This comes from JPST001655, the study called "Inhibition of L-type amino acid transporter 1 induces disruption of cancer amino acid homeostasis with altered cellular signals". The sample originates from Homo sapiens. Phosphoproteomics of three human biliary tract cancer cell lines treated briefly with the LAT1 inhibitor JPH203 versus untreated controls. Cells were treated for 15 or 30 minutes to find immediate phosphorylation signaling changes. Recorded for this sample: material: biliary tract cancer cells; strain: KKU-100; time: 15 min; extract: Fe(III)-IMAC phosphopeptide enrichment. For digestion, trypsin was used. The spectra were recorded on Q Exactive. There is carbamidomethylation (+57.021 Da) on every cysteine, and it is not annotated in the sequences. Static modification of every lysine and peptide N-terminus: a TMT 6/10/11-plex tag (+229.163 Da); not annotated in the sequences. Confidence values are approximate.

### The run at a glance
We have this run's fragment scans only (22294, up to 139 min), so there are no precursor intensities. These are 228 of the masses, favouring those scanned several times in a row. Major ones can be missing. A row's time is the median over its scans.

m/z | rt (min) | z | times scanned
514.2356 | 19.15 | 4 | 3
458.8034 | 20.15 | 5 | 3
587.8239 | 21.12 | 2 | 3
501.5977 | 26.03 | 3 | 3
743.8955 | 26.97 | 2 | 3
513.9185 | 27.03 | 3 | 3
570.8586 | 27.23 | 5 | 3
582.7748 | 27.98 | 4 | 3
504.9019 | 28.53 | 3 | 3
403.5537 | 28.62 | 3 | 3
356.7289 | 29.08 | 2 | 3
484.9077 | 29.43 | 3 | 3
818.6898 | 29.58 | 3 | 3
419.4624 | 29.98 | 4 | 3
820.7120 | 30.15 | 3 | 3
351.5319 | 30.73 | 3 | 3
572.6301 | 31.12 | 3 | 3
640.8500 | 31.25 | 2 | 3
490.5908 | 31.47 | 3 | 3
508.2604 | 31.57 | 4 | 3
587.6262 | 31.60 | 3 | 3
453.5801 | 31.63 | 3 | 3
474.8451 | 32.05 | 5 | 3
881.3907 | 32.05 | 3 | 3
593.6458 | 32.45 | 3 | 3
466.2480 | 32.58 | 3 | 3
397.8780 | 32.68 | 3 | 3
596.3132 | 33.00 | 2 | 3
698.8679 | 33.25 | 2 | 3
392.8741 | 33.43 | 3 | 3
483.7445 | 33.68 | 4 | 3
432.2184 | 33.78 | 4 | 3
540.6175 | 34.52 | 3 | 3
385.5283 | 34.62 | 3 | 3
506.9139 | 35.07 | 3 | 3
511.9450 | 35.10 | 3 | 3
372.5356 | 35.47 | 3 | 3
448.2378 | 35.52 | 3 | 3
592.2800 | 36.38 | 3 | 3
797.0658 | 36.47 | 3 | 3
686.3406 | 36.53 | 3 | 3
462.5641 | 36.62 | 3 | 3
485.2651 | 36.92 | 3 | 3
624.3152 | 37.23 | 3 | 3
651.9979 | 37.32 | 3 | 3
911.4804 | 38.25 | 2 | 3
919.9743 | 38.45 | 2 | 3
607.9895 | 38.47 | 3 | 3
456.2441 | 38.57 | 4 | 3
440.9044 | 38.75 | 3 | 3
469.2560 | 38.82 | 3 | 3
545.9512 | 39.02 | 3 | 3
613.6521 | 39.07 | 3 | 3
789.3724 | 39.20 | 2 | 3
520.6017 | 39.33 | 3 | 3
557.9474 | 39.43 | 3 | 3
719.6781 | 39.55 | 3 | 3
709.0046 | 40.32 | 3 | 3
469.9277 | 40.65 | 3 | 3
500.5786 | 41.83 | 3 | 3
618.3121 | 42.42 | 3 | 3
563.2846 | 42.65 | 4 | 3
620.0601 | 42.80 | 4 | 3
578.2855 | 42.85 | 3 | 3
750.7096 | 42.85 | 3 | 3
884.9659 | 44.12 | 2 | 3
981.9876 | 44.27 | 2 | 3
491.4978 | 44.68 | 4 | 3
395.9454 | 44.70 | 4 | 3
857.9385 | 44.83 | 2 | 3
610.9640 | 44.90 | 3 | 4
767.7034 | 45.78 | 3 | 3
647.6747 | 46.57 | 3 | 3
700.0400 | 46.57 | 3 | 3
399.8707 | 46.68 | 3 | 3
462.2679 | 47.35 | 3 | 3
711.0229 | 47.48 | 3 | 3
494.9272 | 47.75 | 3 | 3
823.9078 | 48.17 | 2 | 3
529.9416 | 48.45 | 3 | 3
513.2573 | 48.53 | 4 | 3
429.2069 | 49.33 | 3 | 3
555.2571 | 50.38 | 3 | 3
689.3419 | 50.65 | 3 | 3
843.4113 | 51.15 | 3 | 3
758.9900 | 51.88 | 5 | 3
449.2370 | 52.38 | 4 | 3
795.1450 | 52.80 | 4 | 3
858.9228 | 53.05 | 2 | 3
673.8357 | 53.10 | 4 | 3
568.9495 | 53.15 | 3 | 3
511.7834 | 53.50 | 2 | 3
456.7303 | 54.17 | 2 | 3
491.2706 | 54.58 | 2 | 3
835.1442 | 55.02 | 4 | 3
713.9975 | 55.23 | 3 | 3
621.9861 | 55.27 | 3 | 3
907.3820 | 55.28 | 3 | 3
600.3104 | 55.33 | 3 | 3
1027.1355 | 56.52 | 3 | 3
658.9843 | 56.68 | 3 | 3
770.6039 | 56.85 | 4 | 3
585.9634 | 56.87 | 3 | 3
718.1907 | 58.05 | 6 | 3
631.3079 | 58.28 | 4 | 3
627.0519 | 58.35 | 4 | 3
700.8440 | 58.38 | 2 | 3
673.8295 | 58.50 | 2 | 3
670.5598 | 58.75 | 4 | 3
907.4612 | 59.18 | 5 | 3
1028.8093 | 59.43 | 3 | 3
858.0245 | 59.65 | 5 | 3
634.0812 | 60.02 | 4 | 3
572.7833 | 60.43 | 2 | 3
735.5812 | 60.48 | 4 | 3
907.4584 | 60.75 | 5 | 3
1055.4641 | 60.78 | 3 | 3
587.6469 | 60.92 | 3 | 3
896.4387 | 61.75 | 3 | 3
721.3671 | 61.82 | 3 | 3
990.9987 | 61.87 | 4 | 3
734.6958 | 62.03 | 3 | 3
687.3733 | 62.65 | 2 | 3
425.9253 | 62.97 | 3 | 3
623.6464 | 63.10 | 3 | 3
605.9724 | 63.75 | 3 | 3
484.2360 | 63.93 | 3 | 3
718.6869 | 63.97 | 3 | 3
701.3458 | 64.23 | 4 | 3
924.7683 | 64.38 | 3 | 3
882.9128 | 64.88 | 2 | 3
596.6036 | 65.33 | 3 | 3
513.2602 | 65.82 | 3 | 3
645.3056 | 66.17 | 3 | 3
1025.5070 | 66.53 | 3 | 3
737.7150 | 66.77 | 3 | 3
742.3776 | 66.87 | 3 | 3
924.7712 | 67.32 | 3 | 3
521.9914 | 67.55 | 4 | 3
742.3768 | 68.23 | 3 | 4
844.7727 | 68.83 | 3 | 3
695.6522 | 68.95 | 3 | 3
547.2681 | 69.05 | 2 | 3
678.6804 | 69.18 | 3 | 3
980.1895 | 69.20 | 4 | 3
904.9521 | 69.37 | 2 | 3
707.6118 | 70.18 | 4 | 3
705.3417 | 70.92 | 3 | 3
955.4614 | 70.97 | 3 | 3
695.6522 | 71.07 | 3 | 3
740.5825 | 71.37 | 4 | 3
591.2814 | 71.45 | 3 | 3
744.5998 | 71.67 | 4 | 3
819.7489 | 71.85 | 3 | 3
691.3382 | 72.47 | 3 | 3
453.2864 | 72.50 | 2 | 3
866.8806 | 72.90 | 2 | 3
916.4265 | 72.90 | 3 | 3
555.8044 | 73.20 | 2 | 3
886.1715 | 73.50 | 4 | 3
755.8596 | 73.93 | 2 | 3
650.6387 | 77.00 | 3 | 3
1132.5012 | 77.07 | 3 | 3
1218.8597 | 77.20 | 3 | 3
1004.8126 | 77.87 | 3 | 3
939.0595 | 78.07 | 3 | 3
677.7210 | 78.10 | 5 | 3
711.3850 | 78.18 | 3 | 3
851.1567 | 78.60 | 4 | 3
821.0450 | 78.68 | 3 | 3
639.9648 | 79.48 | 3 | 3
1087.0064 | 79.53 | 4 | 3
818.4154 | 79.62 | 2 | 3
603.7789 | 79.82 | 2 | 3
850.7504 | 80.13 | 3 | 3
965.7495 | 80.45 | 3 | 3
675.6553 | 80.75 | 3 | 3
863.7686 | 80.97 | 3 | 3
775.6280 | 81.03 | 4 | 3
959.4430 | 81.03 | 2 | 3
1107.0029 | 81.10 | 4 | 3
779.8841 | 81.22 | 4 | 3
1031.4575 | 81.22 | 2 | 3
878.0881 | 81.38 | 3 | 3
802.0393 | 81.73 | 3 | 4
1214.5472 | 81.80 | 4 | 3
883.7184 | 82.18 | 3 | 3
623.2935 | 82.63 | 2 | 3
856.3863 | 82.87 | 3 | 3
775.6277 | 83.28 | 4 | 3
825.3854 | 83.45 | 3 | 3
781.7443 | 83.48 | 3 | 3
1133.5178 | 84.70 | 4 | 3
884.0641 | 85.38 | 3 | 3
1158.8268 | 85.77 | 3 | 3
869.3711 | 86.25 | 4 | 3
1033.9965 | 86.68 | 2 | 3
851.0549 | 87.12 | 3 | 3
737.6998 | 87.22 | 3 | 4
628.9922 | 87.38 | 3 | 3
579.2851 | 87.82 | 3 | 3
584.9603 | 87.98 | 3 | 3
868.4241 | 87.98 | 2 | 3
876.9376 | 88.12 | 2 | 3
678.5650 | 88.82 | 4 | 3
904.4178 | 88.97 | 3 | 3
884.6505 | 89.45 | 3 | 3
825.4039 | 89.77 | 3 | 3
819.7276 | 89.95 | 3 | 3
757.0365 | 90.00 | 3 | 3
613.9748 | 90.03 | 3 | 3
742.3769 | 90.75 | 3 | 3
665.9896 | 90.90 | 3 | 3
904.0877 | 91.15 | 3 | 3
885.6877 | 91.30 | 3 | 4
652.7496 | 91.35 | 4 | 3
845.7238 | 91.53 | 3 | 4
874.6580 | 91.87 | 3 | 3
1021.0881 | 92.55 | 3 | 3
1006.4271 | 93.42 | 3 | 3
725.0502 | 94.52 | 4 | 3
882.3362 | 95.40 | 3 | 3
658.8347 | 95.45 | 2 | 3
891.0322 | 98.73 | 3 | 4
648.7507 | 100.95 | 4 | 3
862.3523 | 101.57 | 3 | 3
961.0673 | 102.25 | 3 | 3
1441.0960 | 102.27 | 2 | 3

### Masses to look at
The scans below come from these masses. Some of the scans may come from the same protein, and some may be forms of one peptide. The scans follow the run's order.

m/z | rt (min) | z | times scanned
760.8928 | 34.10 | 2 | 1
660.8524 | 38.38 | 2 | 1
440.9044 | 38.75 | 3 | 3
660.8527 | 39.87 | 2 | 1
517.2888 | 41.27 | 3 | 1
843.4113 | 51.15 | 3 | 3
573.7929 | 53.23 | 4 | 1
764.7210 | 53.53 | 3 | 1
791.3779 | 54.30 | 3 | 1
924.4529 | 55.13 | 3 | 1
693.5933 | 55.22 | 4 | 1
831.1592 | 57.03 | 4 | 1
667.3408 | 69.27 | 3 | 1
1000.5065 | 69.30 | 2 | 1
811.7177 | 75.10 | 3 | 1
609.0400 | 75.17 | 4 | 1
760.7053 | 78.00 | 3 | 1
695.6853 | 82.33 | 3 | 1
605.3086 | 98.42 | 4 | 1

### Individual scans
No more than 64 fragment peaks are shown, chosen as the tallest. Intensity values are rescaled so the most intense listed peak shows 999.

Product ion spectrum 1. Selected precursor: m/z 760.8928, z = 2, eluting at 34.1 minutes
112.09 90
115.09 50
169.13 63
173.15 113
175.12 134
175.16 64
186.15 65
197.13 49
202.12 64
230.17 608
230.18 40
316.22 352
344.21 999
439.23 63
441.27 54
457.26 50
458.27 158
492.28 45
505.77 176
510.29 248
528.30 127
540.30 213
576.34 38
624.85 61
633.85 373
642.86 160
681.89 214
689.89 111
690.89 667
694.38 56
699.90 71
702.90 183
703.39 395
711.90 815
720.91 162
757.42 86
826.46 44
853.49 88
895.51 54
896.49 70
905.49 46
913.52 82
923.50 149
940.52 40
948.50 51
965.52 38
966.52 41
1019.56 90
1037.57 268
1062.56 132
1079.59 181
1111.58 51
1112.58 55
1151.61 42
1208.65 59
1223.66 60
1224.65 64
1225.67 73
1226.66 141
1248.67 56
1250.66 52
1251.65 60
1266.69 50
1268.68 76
Fragment assignments: 175.12 is y1+ +R, 458.27 is y4+ +PVS, 913.52 is y8+, 457.26 is y8++, 344.21 is b1+ +N, 441.27 is b2+ +P, 895.51 is y8-H2O+, 896.49 is y8-NH3+, 1079.59 is y10-H3PO4+, 540.30 is y10-H3PO4++, 510.29 is b3-H3PO4+, 624.85 is b10-H3PO4++, 316.22 is a1+, 711.90 is precursor-H3PO4++, 112.09 is immonium R-NH3, 230.17 is cleaved tag
Peptide matches:
1. NPS(ph)PTTRPVSR | 95%
From: Cip1-interacting zinc finger protein (CIZ1, Q9ULV3)

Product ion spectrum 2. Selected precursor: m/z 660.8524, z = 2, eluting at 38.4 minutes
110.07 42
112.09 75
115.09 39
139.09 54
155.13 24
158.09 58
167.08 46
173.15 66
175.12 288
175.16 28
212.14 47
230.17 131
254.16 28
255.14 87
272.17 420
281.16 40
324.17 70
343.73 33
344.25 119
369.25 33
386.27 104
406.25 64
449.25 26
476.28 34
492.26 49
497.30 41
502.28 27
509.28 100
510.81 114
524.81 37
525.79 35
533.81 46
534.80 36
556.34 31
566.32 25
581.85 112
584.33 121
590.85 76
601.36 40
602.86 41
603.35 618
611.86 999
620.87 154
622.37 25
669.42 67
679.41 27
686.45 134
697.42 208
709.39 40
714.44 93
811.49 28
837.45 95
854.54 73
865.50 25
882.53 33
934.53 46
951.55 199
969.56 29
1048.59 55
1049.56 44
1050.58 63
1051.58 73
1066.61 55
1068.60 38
Fragment assignments: 175.12 is y1+ +R, 272.17 is y2+ +P, 386.27 is b1+ +R, 601.36 is b3+ +QS, 714.44 is b4+ +L, 811.49 is b5+ +P, 406.25 is b5++, 882.53 is b6+ +A, 158.09 is y1-NH3+, 254.16 is y2-H2O+, 255.14 is y2-NH3+, 509.28 is y5-H3PO4+, 622.37 is y6-H3PO4+, 709.39 is y7-H3PO4+, 837.45 is y8-H3PO4+, 497.30 is b2-NH3+, 584.33 is b3-NH3+, 697.42 is b4-NH3+, 865.50 is b6-NH3+, 951.55 is b7-H3PO4+, 476.28 is b7-H3PO4++, 524.81 is b8-H3PO4++, 686.45 is a4+, 854.54 is a6+, 611.86 is precursor-H3PO4++, 112.09 is immonium R-NH3, 230.17 is cleaved tag
Peptide matches:
1. RQSLPAS(ph)PR | 99%
From: MAP7 domain-containing protein 1 (MAP7D1, Q3KQU3)

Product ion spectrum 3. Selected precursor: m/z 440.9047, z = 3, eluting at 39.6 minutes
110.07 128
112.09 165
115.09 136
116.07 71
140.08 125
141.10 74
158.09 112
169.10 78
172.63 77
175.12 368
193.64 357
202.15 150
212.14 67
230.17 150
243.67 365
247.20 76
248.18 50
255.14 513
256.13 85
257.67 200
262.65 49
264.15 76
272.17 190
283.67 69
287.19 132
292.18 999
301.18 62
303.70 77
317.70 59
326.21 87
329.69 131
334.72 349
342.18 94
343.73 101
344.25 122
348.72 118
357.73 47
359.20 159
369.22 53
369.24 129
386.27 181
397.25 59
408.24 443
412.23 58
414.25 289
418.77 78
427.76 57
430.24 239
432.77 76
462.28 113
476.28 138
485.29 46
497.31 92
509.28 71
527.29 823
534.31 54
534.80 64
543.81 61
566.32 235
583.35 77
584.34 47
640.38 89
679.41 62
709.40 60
Same neutral mass as scan 2, in a different charge state. A modification may sit on another residue here, which would move the fragments between the two sites. The peaks in common include that scan's b1+, y1+ and y2+.
Fragment assignments: 175.12 is y1+ +R, 272.17 is y2+ +P, 359.20 is y3+ +S, 430.24 is y4+ +A, 527.29 is y5+ +P, 264.15 is y5++, 640.38 is y6+ +L, 386.27 is b1+ +R, 193.64 is b1++, 257.67 is b2++ +Q, 158.09 is y1-NH3+, 255.14 is y2-NH3+, 342.18 is y3-NH3+, 412.23 is y4-H2O+, 509.28 is y5-H2O+, 709.40 is y7-H3PO4+, 497.31 is b2-NH3+, 583.35 is b3-H3PO4+, 292.18 is b3-H3PO4++, 348.72 is b4-H3PO4++, 397.25 is b5-H3PO4++, 432.77 is b6-H3PO4++, 476.28 is b7-H3PO4++, 408.24 is precursor-H3PO4+++, 141.10 is internal PA-CO, 169.10 is internal PA, 256.13 is internal PAS, 112.09 is immonium R-NH3, 230.17 is cleaved tag
Peptide matches:
1. RQS(ph)LPASPR | 99%
From: MAP7 domain-containing protein 1 (MAP7D1, Q3KQU3)

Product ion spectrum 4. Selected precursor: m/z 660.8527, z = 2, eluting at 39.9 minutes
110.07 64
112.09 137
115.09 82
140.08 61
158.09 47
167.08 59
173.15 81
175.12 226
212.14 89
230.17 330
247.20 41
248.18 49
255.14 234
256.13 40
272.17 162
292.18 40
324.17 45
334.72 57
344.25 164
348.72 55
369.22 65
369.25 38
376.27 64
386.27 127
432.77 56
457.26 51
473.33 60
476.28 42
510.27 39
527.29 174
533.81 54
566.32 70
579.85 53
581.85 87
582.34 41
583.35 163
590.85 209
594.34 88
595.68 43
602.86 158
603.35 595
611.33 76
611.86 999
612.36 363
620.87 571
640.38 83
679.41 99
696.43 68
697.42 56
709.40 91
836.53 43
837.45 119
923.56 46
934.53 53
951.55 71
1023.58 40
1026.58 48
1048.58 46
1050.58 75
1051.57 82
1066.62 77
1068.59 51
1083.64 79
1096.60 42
The same precursor as scan 2. A modification may sit on another residue here, which would move the fragments between the two sites. The peaks in common include that scan's b1+, y1+ and y2+.
Fragment assignments: 175.12 is y1+ +R, 272.17 is y2+ +P, 527.29 is y5+ +PAS, 640.38 is y6+ +L, 386.27 is b1+ +R, 158.09 is y1-NH3+, 255.14 is y2-NH3+, 510.27 is y5-NH3+, 709.40 is y7-H3PO4+, 837.45 is y8-H3PO4+, 583.35 is b3-H3PO4+, 696.43 is b4-H3PO4+, 348.72 is b4-H3PO4++, 432.77 is b6-H3PO4++, 951.55 is b7-H3PO4+, 476.28 is b7-H3PO4++, 611.86 is precursor-H3PO4++, 256.13 is internal PAS, 112.09 is immonium R-NH3, 230.17 is cleaved tag
Peptide matches:
1. RQS(ph)LPASPR | 99%
From: MAP7 domain-containing protein 1 (MAP7D1, Q3KQU3)

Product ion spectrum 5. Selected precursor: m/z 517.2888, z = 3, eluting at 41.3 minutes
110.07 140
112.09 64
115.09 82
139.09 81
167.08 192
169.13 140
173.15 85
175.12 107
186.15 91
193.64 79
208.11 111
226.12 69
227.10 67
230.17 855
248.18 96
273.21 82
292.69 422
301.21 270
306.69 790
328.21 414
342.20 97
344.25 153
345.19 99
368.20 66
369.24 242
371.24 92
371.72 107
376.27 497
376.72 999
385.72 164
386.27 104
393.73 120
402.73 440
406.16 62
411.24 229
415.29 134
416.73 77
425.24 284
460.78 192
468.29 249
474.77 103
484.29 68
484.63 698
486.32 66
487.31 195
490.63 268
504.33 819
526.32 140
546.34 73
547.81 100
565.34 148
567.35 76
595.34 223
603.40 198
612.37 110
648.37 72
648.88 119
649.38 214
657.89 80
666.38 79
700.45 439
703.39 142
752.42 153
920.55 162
Fragment assignments: 376.27 is y1+ +K, 504.33 is y2+ +Q, 603.40 is y3+ +V, 700.45 is y4+ +P, 386.27 is b1+ +R, 193.64 is b1++, 612.37 is b3+ +PE, 306.69 is b3++, 342.20 is b4++ +A, 486.32 is y2-H2O+, 487.31 is y2-NH3+, 595.34 is b3-NH3+, 666.38 is b4-NH3+, 752.42 is b5-H3PO4+, 376.72 is b5-H3PO4++, 425.24 is b6-H3PO4++, 474.77 is b7-H3PO4++, 484.63 is precursor-H3PO4+++, 227.10 is internal PE, 112.09 is immonium R-NH3, 230.17 is cleaved tag
Peptide matches:
1. RPEAS(ph)PVQK | 99%
From: MAP7 domain-containing protein 1 (MAP7D1, Q3KQU3)

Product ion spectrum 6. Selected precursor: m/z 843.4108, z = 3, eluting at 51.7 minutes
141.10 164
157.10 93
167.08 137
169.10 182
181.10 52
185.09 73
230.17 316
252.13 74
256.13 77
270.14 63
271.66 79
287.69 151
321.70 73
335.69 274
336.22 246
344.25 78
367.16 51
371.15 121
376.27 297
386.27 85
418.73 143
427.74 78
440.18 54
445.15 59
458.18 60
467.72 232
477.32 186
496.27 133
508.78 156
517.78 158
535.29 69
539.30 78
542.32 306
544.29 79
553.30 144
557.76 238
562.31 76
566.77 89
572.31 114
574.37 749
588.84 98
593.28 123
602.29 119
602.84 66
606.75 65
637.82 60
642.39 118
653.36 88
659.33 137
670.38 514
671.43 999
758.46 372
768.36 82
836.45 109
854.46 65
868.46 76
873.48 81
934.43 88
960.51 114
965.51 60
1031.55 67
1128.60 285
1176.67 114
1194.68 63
Fragment assignments: 376.27 is y1+ +K, 477.32 is y2+ +T, 574.37 is y3+ +P, 287.69 is y3++, 671.43 is y4+ +P, 336.22 is y4++, 758.46 is y5+ +S, 873.48 is y6+ +D, 960.51 is y7+ +S, 1031.55 is y8+ +A, 1128.60 is y9+ +P, 386.27 is b1+ +R, 768.36 is b4+ +SS(ph)Q, 542.32 is b3-H3PO4+, 271.66 is b3-H3PO4++, 670.38 is b4-H3PO4+, 335.69 is b4-H3PO4++, 934.43 is b6-H3PO4+, 467.72 is b6-H3PO4++, 566.77 is b8-H3PO4++, 606.75 is b8-H2O++, 602.29 is b9-H3PO4++, 141.10 is internal PA-CO, 157.10 is internal SP-CO, 167.08 is internal SP-H2O, 169.10 is internal PA, 185.09 is internal SP, 252.13 is internal PTA-H2O, 256.13 is internal PAS, 270.14 is internal PTA, 371.15 is internal PASD, 458.18 is internal PASDS, 230.17 is cleaved tag
Peptide matches:
1. RSS(ph)QPS(ph)PTAVPASDSPPTK | 40%
2. RS(ph)SQPS(ph)PTAVPASDSPPTK | 25%
3. RSS(ph)QPSPT(ph)AVPASDSPPTK | 20%
4. RS(ph)SQPSPT(ph)AVPASDSPPTK | 15%
Positional isomers that this scan does not fully resolve.
From: MAP7 domain-containing protein 1 (MAP7D1, Q3KQU3)

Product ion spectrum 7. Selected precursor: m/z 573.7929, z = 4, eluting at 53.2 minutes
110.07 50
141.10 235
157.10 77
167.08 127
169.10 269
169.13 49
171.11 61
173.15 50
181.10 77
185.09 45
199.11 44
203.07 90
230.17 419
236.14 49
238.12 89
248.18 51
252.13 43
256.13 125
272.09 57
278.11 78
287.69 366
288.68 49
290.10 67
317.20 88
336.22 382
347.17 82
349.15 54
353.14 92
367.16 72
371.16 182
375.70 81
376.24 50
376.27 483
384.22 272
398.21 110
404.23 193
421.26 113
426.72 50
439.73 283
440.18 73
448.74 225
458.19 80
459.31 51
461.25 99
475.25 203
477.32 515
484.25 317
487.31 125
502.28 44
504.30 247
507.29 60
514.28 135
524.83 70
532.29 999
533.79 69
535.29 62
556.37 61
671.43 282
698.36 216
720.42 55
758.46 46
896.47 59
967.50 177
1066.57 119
Fragment assignments: 376.27 is y1+ +K, 477.32 is y2+ +T, 287.69 is y3++ +P, 671.43 is y4+ +P, 336.22 is y4++, 758.46 is y5+ +S, 317.20 is b1+ +S, 404.23 is b2+ +S, 532.29 is b3+ +Q, 459.31 is y2-H2O+, 556.37 is y3-H2O+, 514.28 is b3-H2O+, 698.36 is b5-H3PO4+, 896.47 is b7-H3PO4+, 967.50 is b8-H3PO4+, 1066.57 is b9-H3PO4+, 376.24 is a2+, 504.30 is a3+, 141.10 is internal PA-CO, 157.10 is internal SP-CO, 167.08 is internal SP-H2O, 169.10 is internal PA, 171.11 is internal AV, 181.10 is internal PT-H2O, 185.09 is internal SP, 199.11 is internal PT, 203.07 is internal SD, 238.12 is internal PAS-H2O, 256.13 is internal PAS, 272.09 is internal SDS-H2O, 290.10 is internal SDS, 371.16 is internal PASD, 458.19 is internal PASDS, 230.17 is cleaved tag
Peptide matches:
1. SSQPS(ph)PTAVPASDSPPTK | 98%
From: MAP7 domain-containing protein 1 (MAP7D1, Q3KQU3)

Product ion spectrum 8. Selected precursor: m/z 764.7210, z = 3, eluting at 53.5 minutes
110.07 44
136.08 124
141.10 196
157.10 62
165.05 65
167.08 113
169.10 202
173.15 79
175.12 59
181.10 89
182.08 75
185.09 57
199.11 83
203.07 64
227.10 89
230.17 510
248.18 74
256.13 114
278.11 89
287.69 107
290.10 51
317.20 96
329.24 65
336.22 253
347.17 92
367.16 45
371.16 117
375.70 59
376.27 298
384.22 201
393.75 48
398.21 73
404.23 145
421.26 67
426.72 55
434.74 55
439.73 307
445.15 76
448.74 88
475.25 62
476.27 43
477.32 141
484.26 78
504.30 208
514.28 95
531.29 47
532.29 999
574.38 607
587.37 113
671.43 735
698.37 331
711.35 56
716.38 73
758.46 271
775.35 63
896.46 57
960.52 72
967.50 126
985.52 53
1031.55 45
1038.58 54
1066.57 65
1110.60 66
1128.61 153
Same neutral mass as scan 7, at another charge and at about the same time. Recurring here: scan 7's b2+, b3+, y1+, y2+, y3++, y4+, y4++ and y5+.
Fragment assignments: 376.27 is y1+ +K, 477.32 is y2+ +T, 574.38 is y3+ +P, 287.69 is y3++, 671.43 is y4+ +P, 336.22 is y4++, 758.46 is y5+ +S, 960.52 is y7+ +SD, 1031.55 is y8+ +A, 1128.61 is y9+ +P, 317.20 is b1+ +S, 404.23 is b2+ +S, 532.29 is b3+ +Q, 1110.60 is y9-H2O+, 514.28 is b3-H2O+, 698.37 is b5-H3PO4+, 896.46 is b7-H3PO4+, 967.50 is b8-H3PO4+, 1066.57 is b9-H3PO4+, 504.30 is a3+, 141.10 is internal PA-CO, 157.10 is internal SP-CO, 167.08 is internal SP-H2O, 169.10 is internal PA, 181.10 is internal PT-H2O, 185.09 is internal SP, 199.11 is internal PT, 203.07 is internal SD, 256.13 is internal PAS, 290.10 is internal SDS, 371.16 is internal PASD, 230.17 is cleaved tag
Peptide matches:
1. SSQPS(ph)PTAVPASDSPPTK | 75%
2. SSQPSPT(ph)AVPASDSPPTK | 25%
Positional isomers that this scan does not fully resolve.
From: MAP7 domain-containing protein 1 (MAP7D1, Q3KQU3)

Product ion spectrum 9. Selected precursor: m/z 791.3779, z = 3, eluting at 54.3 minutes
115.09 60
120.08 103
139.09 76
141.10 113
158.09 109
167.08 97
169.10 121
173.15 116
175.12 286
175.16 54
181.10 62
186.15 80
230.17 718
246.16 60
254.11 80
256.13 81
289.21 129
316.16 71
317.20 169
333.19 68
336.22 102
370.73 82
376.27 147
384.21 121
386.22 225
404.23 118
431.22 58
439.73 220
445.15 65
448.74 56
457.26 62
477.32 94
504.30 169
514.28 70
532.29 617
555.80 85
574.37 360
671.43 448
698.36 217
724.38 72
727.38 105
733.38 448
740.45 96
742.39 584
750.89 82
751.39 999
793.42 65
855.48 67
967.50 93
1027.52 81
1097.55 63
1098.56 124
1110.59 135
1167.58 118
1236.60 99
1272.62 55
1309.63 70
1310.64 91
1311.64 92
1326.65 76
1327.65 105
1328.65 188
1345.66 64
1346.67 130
Against scan 7, the neutral mass is about 79.97 Da heavier. Shared peaks include that scan's b1+, b2+, b3+, y1+, y2+, y4+ and y4++.
Fragment assignments: 376.27 is y1+ +K, 477.32 is y2+ +T, 574.37 is y3+ +P, 671.43 is y4+ +P, 336.22 is y4++, 317.20 is b1+ +S, 404.23 is b2+ +S, 532.29 is b3+ +Q, 740.45 is y5-H3PO4+, 370.73 is y5-H3PO4++, 855.48 is y6-H3PO4+, 1110.59 is y9-H3PO4+, 555.80 is y9-H3PO4++, 386.22 is b2-H2O+, 514.28 is b3-H2O+, 698.36 is b5-H3PO4+, 967.50 is b8-H3PO4+, 289.21 is a1+, 504.30 is a3+, 256.13 is internal PAS, 230.17 is cleaved tag
Peptide matches:
1. SSQPS(ph)PTAVPASDS(ph)PPTK | 95%
From: MAP7 domain-containing protein 1 (MAP7D1, Q3KQU3)

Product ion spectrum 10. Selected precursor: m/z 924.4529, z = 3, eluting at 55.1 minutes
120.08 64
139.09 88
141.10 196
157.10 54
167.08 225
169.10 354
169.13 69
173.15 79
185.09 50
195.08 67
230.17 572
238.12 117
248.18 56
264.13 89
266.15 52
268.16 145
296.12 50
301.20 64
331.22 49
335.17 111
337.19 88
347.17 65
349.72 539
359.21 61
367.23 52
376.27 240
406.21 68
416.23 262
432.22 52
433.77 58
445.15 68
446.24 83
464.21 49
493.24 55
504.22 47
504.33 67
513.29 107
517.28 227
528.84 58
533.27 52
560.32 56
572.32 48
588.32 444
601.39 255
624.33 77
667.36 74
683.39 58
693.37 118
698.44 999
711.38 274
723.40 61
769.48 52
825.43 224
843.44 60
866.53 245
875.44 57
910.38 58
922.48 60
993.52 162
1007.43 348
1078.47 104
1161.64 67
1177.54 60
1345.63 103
Fragment assignments: 376.27 is y1+ +K, 504.33 is y2+ +Q, 601.39 is y3+ +P, 301.20 is y3++, 698.44 is y4+ +P, 349.72 is y4++, 769.48 is y5+ +A, 866.53 is y6+ +P, 433.77 is y6++, 359.21 is b1+ +E, 446.24 is b2+ +S, 517.28 is b3+ +A, 588.32 is b4+ +A, 667.36 is b5-H2O+, 825.43 is b7-H3PO4+, 922.48 is b8-H3PO4+, 993.52 is b9-H3PO4+, 331.22 is a1+, 560.32 is a4+, 141.10 is internal AP-CO, 157.10 is internal PS-CO, 167.08 is internal PS-H2O, 169.10 is internal AP, 185.09 is internal PS, 266.15 is internal PAP, 230.17 is cleaved tag
Peptide matches:
1. ESAAPAS(ph)PAPS(ph)PAPSPTPAPPQK | 20%
2. ESAAPASPAPS(ph)PAPS(ph)PTPAPPQK | 20%
3. ESAAPASPAPS(ph)PAPSPT(ph)PAPPQK | 15%
4. ESAAPAS(ph)PAPSPAPS(ph)PTPAPPQK | 15%
5. other | 30%
Positional isomers that this scan does not fully resolve.
From: MAP7 domain-containing protein 1 (MAP7D1, Q3KQU3), if the peptide is right

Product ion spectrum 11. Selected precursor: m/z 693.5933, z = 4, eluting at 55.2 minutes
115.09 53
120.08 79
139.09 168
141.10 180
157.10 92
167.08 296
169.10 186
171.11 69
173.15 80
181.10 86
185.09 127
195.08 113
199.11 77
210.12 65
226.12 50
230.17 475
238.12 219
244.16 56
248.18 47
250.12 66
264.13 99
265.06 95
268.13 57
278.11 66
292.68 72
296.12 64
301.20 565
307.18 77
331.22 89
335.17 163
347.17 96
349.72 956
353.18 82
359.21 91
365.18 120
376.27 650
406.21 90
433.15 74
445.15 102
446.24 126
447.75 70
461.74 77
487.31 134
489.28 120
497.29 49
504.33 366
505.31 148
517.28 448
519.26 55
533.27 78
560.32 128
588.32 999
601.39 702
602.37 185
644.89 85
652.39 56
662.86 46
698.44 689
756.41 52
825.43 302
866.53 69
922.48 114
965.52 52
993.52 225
Fragment assignments: 376.27 is y1+ +K, 504.33 is y2+ +Q, 601.39 is y3+ +P, 301.20 is y3++, 698.44 is y4+ +P, 349.72 is y4++, 866.53 is y6+ +PA, 359.21 is b1+ +E, 446.24 is b2+ +S, 517.28 is b3+ +A, 588.32 is b4+ +A, 756.41 is b6+ +PA, 487.31 is y2-NH3+, 244.16 is y2-NH3++, 292.68 is y3-NH3++, 825.43 is b7-H3PO4+, 922.48 is b8-H3PO4+, 993.52 is b9-H3PO4+, 331.22 is a1+, 489.28 is a3+, 560.32 is a4+, 141.10 is internal AP-CO, 157.10 is internal PS-CO, 167.08 is internal PS-H2O, 169.10 is internal AP, 171.11 is internal PT-CO, 181.10 is internal PT-H2O, 185.09 is internal PS, 199.11 is internal PT, 226.12 is internal PQ, 265.06 is internal S(ph)P, 353.18 is internal PAPS, 433.15 is internal PAS(ph)P, 230.17 is cleaved tag
Peptide matches:
1. ESAAPAS(ph)PAPS(ph)PAPSPTPAPPQK | 55%
2. ESAAPAS(ph)PAPSPAPS(ph)PTPAPPQK | 30%
3. ESAAPAS(ph)PAPSPAPSPT(ph)PAPPQK | 10%
Positional isomers that this scan does not fully resolve.
From: MAP7 domain-containing protein 1 (MAP7D1, Q3KQU3)

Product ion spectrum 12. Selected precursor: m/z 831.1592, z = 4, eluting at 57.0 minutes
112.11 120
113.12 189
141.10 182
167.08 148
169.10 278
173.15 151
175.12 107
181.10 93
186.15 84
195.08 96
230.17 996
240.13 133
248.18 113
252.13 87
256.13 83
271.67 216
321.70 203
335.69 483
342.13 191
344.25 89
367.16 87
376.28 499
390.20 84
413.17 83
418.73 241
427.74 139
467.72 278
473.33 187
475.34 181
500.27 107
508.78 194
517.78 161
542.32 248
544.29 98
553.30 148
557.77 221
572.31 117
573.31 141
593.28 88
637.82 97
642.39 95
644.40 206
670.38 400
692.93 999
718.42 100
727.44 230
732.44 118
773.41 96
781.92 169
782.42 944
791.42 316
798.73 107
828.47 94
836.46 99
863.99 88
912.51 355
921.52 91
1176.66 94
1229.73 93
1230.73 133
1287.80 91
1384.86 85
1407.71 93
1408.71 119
Fragment assignments: 376.28 is y1+ +K, 475.34 is y2+ +V, 732.44 is y4+ +QE, 1287.80 is y7+ +PTK, 644.40 is y7++, 1384.86 is y8+ +P, 692.93 is y8++, 727.44 is y9-H3PO4++, 828.47 is y11-H3PO4++, 863.99 is y12-H3PO4++, 912.51 is y13-H3PO4++, 542.32 is b3-H3PO4+, 271.67 is b3-H3PO4++, 670.38 is b4-H3PO4+, 335.69 is b4-H3PO4++, 467.72 is b6-H3PO4++, 256.13 is internal PAS, 230.17 is cleaved tag
Peptide matches:
1. RSS(ph)QPS(ph)PTAVPASDS(ph)PPTKQEVK | 60%
2. RS(ph)SQPS(ph)PTAVPASDS(ph)PPTKQEVK | 20%
3. RSS(ph)QPSPT(ph)AVPASDS(ph)PPTKQEVK | 10%
Positional isomers that this scan does not fully resolve.
From: MAP7 domain-containing protein 1 (MAP7D1, Q3KQU3)

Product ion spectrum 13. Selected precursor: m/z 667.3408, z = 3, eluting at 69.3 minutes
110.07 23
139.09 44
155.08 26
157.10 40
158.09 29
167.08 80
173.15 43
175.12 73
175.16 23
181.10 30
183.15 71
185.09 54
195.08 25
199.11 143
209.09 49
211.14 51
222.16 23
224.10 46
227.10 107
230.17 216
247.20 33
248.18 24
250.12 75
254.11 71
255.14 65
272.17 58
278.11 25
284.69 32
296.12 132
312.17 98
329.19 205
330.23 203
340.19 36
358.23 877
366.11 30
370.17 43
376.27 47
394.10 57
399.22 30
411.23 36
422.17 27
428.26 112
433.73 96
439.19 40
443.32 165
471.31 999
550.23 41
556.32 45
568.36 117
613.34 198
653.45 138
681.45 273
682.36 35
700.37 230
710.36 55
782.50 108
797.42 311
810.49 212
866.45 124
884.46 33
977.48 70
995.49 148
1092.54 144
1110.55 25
Fragment assignments: 175.12 is y1+ +R, 272.17 is y2+ +P, 329.19 is y3+ +G, 428.26 is y4+ +V, 556.32 is y5+ +Q, 613.34 is y6+ +G, 700.37 is y7+ +S, 797.42 is y8+ +P, 399.22 is y8++, 358.23 is b1+ +Q, 471.31 is b2+ +L, 568.36 is b3+ +P, 681.45 is b4+ +L, 810.49 is b5+ +E, 158.09 is y1-NH3+, 255.14 is y2-NH3+, 312.17 is y3-NH3+, 411.23 is y4-NH3+, 682.36 is y7-H2O+, 866.45 is y9-H3PO4+, 433.73 is y9-H3PO4++, 995.49 is y10-H3PO4+, 1092.54 is y11-H3PO4+, 330.23 is a1+, 443.32 is a2+, 653.45 is a4+, 782.50 is a5+, 155.08 is internal GP, 157.10 is internal VG, 167.08 is internal PS-H2O, 183.15 is internal LP-CO, 185.09 is internal PS, 199.11 is internal EP-CO, 209.09 is internal EP-H2O, 211.14 is internal LP, 227.10 is internal EP, 340.19 is internal PLE, 370.17 is internal PSGQ, 394.10 is internal PES(ph), 230.17 is cleaved tag
Peptide matches:
1. QLPLEPES(ph)PSGQVGPR | 99%
From: MAP7 domain-containing protein 1 (MAP7D1, Q3KQU3)

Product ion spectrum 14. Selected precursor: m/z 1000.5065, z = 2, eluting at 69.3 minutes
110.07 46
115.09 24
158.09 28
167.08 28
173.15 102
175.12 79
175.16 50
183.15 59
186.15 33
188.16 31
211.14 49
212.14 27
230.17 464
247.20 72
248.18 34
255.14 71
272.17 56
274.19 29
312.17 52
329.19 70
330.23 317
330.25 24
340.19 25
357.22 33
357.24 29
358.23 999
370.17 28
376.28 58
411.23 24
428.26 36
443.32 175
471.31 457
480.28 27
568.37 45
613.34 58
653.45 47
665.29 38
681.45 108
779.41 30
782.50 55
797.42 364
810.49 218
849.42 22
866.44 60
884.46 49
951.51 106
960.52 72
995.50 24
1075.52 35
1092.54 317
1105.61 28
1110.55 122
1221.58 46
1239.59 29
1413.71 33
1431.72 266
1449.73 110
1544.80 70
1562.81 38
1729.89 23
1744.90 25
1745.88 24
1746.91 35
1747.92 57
The same neutral mass as scan 13, at another charge and at about the same time. Recurring here: that scan's b4+, b5+, y1+, y2+, y3+, y4+, y6+ and y8+.
Fragment assignments: 175.12 is y1+ +R, 272.17 is y2+ +P, 329.19 is y3+ +G, 428.26 is y4+ +V, 613.34 is y6+ +GQ, 797.42 is y8+ +PS, 358.23 is b1+ +Q, 471.31 is b2+ +L, 568.37 is b3+ +P, 681.45 is b4+ +L, 810.49 is b5+ +E, 158.09 is y1-NH3+, 255.14 is y2-NH3+, 312.17 is y3-NH3+, 411.23 is y4-NH3+, 779.41 is y8-H2O+, 866.44 is y9-H3PO4+, 995.50 is y10-H3PO4+, 1092.54 is y11-H3PO4+, 1221.58 is y12-H3PO4+, 1431.72 is y14-H3PO4+, 1544.80 is y15-H3PO4+, 1105.61 is b8-H3PO4+, 330.23 is a1+, 443.32 is a2+, 653.45 is a4+, 782.50 is a5+, 951.51 is precursor-H3PO4++, 183.15 is internal LP-CO, 211.14 is internal LP, 340.19 is internal PLE, 370.17 is internal PSGQ, 230.17 is cleaved tag
Peptide matches:
1. QLPLEPES(ph)PSGQVGPR | 99%
From: MAP7 domain-containing protein 1 (MAP7D1, Q3KQU3)

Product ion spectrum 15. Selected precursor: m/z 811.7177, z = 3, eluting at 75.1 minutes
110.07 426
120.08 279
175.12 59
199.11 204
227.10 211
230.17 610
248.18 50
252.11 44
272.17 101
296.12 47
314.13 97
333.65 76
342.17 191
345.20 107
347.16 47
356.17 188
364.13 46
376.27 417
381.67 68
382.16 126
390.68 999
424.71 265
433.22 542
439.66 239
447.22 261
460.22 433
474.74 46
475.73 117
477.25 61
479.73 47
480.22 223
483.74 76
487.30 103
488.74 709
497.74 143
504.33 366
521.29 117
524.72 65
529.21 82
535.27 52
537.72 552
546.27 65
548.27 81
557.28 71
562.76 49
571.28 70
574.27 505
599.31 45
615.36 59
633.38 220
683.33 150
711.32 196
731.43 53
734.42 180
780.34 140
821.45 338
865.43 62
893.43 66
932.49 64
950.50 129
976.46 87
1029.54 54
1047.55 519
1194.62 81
Fragment assignments: 376.27 is y1+ +K, 504.33 is y2+ +Q, 633.38 is y3+ +E, 734.42 is y4+ +T, 821.45 is y5+ +S, 950.50 is y6+ +E, 1047.55 is y7+ +P, 1194.62 is y8+ +F, 345.20 is b1+ +D, 460.22 is b2+ +D, 574.27 is b3+ +N, 711.32 is b4+ +H, 356.17 is b4++, 439.66 is b5++ +S(ph), 487.30 is y2-NH3+, 615.36 is y3-H2O+, 932.49 is y6-H2O+, 1029.54 is y7-H2O+, 347.16 is b4-H2O++, 780.34 is b5-H3PO4+, 390.68 is b5-H3PO4++, 893.43 is b6-H3PO4+, 447.22 is b6-H3PO4++, 497.74 is b7-H3PO4++, 537.72 is b7-H2O++, 571.28 is b8-H3PO4++, 546.27 is a3+, 683.33 is a4+, 199.11 is internal PE-CO, 227.10 is internal PE, 252.11 is internal NH, 296.12 is internal PES-H2O, 314.13 is internal PES, 110.07 is immonium H, 120.08 is immonium F, 230.17 is cleaved tag
Peptide matches:
1. DDNHS(ph)LTFFPESTEQK | 99%
From: Centrosomal protein of 97 kDa (CEP97, Q8IW35)

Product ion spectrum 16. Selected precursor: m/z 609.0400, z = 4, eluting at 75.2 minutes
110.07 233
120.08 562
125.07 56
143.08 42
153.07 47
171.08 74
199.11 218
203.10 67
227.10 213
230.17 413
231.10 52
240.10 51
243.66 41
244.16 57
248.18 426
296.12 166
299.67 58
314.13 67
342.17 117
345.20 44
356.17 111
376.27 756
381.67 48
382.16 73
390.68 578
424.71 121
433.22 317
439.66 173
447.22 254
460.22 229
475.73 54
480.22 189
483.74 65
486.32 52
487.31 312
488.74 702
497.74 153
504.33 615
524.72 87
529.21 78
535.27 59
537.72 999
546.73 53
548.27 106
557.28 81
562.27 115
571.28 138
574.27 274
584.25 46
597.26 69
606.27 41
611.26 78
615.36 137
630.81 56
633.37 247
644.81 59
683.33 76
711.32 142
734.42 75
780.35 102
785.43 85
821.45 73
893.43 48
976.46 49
The same neutral mass as scan 15, in a different charge state and at about the same time. Recurring here: that scan's b4+, b4++, b5++, y1+, y2+, y3+, y4+ and y5+.
Fragment assignments: 376.27 is y1+ +K, 504.33 is y2+ +Q, 633.37 is y3+ +E, 734.42 is y4+ +T, 821.45 is y5+ +S, 345.20 is b1+ +D, 460.22 is b2+ +D, 574.27 is b3+ +N, 711.32 is b4+ +H, 356.17 is b4++, 439.66 is b5++ +S(ph), 546.73 is b7++ +LT, 486.32 is y2-H2O+, 487.31 is y2-NH3+, 244.16 is y2-NH3++, 615.36 is y3-H2O+, 780.35 is b5-H3PO4+, 390.68 is b5-H3PO4++, 893.43 is b6-H3PO4+, 447.22 is b6-H3PO4++, 497.74 is b7-H3PO4++, 537.72 is b7-H2O++, 571.28 is b8-H3PO4++, 611.26 is b8-H2O++, 644.81 is b9-H3PO4++, 683.33 is a4+, 199.11 is internal PE-CO, 203.10 is internal TE-CO, 227.10 is internal PE, 231.10 is internal TE, 296.12 is internal PES-H2O, 314.13 is internal PES, 110.07 is immonium H, 120.08 is immonium F, 230.17 is cleaved tag
Peptide matches:
1. DDNHS(ph)LTFFPESTEQK | 99%
From: Centrosomal protein of 97 kDa (CEP97, Q8IW35)

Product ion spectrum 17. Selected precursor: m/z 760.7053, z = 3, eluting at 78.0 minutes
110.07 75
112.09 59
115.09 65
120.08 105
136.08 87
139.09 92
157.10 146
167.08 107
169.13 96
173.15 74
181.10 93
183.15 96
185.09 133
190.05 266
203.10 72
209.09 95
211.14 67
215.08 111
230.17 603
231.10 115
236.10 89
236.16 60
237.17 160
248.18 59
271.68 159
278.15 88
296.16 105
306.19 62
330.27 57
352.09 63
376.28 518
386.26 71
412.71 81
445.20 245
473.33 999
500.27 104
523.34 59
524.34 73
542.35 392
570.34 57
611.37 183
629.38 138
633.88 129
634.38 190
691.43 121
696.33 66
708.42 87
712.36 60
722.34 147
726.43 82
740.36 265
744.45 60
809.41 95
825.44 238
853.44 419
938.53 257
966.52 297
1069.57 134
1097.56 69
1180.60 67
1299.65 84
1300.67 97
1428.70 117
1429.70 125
Fragment assignments: no ion series assigned
Peptide matches: unknown

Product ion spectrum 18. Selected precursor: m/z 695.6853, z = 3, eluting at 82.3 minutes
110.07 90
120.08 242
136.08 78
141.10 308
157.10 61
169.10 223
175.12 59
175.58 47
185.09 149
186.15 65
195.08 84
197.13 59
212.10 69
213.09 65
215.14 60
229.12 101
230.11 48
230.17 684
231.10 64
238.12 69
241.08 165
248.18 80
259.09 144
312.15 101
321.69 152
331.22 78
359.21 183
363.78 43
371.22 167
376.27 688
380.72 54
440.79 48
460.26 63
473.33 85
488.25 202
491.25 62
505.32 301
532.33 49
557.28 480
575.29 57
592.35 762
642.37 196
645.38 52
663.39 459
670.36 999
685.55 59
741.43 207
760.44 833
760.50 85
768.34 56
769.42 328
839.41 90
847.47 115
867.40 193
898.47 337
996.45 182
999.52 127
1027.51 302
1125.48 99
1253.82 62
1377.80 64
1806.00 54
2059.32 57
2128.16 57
Fragment assignments: 376.27 is y1+ +K, 505.32 is y2+ +E, 592.35 is y3+ +S, 663.39 is y4+ +A, 760.44 is y5+ +P, 380.72 is y5++, 847.47 is y6+ +S, 359.21 is b1+ +E, 488.25 is b2+ +E, 768.34 is b4+ +S(ph)L, 867.40 is b5+ +V, 996.45 is b6+ +E, 1125.48 is b7+ +E, 645.38 is y4-H2O+, 557.28 is b3-H3PO4+, 670.36 is b4-H3PO4+, 769.42 is b5-H3PO4+, 898.47 is b6-H3PO4+, 1027.51 is b7-H3PO4+, 331.22 is a1+, 460.26 is a2+, 839.41 is a5+, 141.10 is internal PA-CO, 157.10 is internal SP-CO, 169.10 is internal PA, 185.09 is internal SP, 229.12 is internal VE, 231.10 is internal EE-CO, 241.08 is internal EE-H2O, 259.09 is internal EE, 230.17 is cleaved tag
Peptide matches:
1. EES(ph)LVEELSPASEK | 99%
From: Bcl-2-like protein 13 (BCL2L13, Q9BXK5)

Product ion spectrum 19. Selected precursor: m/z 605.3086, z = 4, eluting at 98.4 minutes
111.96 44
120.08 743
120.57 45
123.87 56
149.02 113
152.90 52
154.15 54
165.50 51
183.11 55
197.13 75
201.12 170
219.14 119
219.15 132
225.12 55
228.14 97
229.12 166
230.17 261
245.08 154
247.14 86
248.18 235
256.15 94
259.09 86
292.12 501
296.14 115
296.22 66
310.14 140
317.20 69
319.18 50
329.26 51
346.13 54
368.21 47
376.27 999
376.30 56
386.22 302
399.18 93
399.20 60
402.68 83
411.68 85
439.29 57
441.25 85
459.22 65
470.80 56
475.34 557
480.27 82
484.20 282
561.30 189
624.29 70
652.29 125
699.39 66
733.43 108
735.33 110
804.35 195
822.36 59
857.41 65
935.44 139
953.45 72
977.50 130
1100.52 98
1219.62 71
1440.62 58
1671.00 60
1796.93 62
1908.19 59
Fragment assignments: 376.27 is y1+ +K, 475.34 is y2+ +V, 733.43 is y4+ +EE, 977.50 is y6+ +DE, 1219.62 is y8+ +EL, 317.20 is b1+ +S, 484.20 is b2+ +S(ph), 652.29 is b4+ +PA, 953.45 is b7+ +TSL, 1100.52 is b8+ +F, 386.22 is b2-H3PO4+, 735.33 is b5-H2O+, 822.36 is b6-H2O+, 935.44 is b7-H2O+, 624.29 is a4+, 183.11 is internal SL-H2O, 201.12 is internal SL, 219.15 is internal FV-CO, 229.12 is internal VE, 245.08 is internal DE, 247.14 is internal FV, 259.09 is internal EE, 120.08 is immonium F, 230.17 is cleaved tag
Peptide matches:
1. SS(ph)PATSLFVELDEEEVK | 98%
From: Bcl-2-like protein 13 (BCL2L13, Q9BXK5)

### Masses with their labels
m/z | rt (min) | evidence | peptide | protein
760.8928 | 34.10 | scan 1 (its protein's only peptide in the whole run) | NPS(ph)PTTRPVSR | CIZ1 (rests on one peptide)
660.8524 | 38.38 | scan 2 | RQSLPAS(ph)PR | MAP7D1
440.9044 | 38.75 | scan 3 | RQS(ph)LPASPR | MAP7D1
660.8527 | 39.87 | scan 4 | RQS(ph)LPASPR | MAP7D1
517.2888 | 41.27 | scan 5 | RPEAS(ph)PVQK | MAP7D1
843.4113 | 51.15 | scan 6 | RSS(ph)QPS(ph)PTAVPASDSPPTK (site uncertain) | MAP7D1
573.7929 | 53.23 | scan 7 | SSQPS(ph)PTAVPASDSPPTK | MAP7D1
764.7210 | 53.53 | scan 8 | SSQPS(ph)PTAVPASDSPPTK (site uncertain) | MAP7D1
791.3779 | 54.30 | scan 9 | SSQPS(ph)PTAVPASDS(ph)PPTK | MAP7D1
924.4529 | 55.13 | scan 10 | ESAAPAS(ph)PAPS(ph)PAPSPTPAPPQK (only a guess) | MAP7D1, if the peptide is right
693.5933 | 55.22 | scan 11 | ESAAPAS(ph)PAPS(ph)PAPSPTPAPPQK (site uncertain) | MAP7D1
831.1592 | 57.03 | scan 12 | RSS(ph)QPS(ph)PTAVPASDS(ph)PPTKQEVK (site uncertain) | MAP7D1
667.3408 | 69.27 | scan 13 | QLPLEPES(ph)PSGQVGPR | MAP7D1
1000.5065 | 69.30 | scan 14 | QLPLEPES(ph)PSGQVGPR | MAP7D1
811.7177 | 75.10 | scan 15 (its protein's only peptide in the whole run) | DDNHS(ph)LTFFPESTEQK | CEP97 (rests on one peptide)
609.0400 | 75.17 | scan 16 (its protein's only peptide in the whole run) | DDNHS(ph)LTFFPESTEQK | CEP97 (rests on one peptide)
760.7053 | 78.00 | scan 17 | unknown | -
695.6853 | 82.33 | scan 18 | EES(ph)LVEELSPASEK | BCL2L13
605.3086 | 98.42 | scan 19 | SS(ph)PATSLFVELDEEEVK | BCL2L13

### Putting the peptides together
- Scans 2, 3, 4, 5, 6, 7, 8, 9, 11, 12, 13 and 14: 7 peptides of MAP7 domain-containing protein 1 (MAP7D1, Q3KQU3). These scans cover residues 63-78, 111-133, 406-414, 440-448 and 538-560 of its 841 residues. Scan 10 may belong here too.
- Scans 18 and 19: 2 peptides of Bcl-2-like protein 13 (BCL2L13, Q9BXK5). These scans cover residues 370-386 and 418-431 of its 485 residues.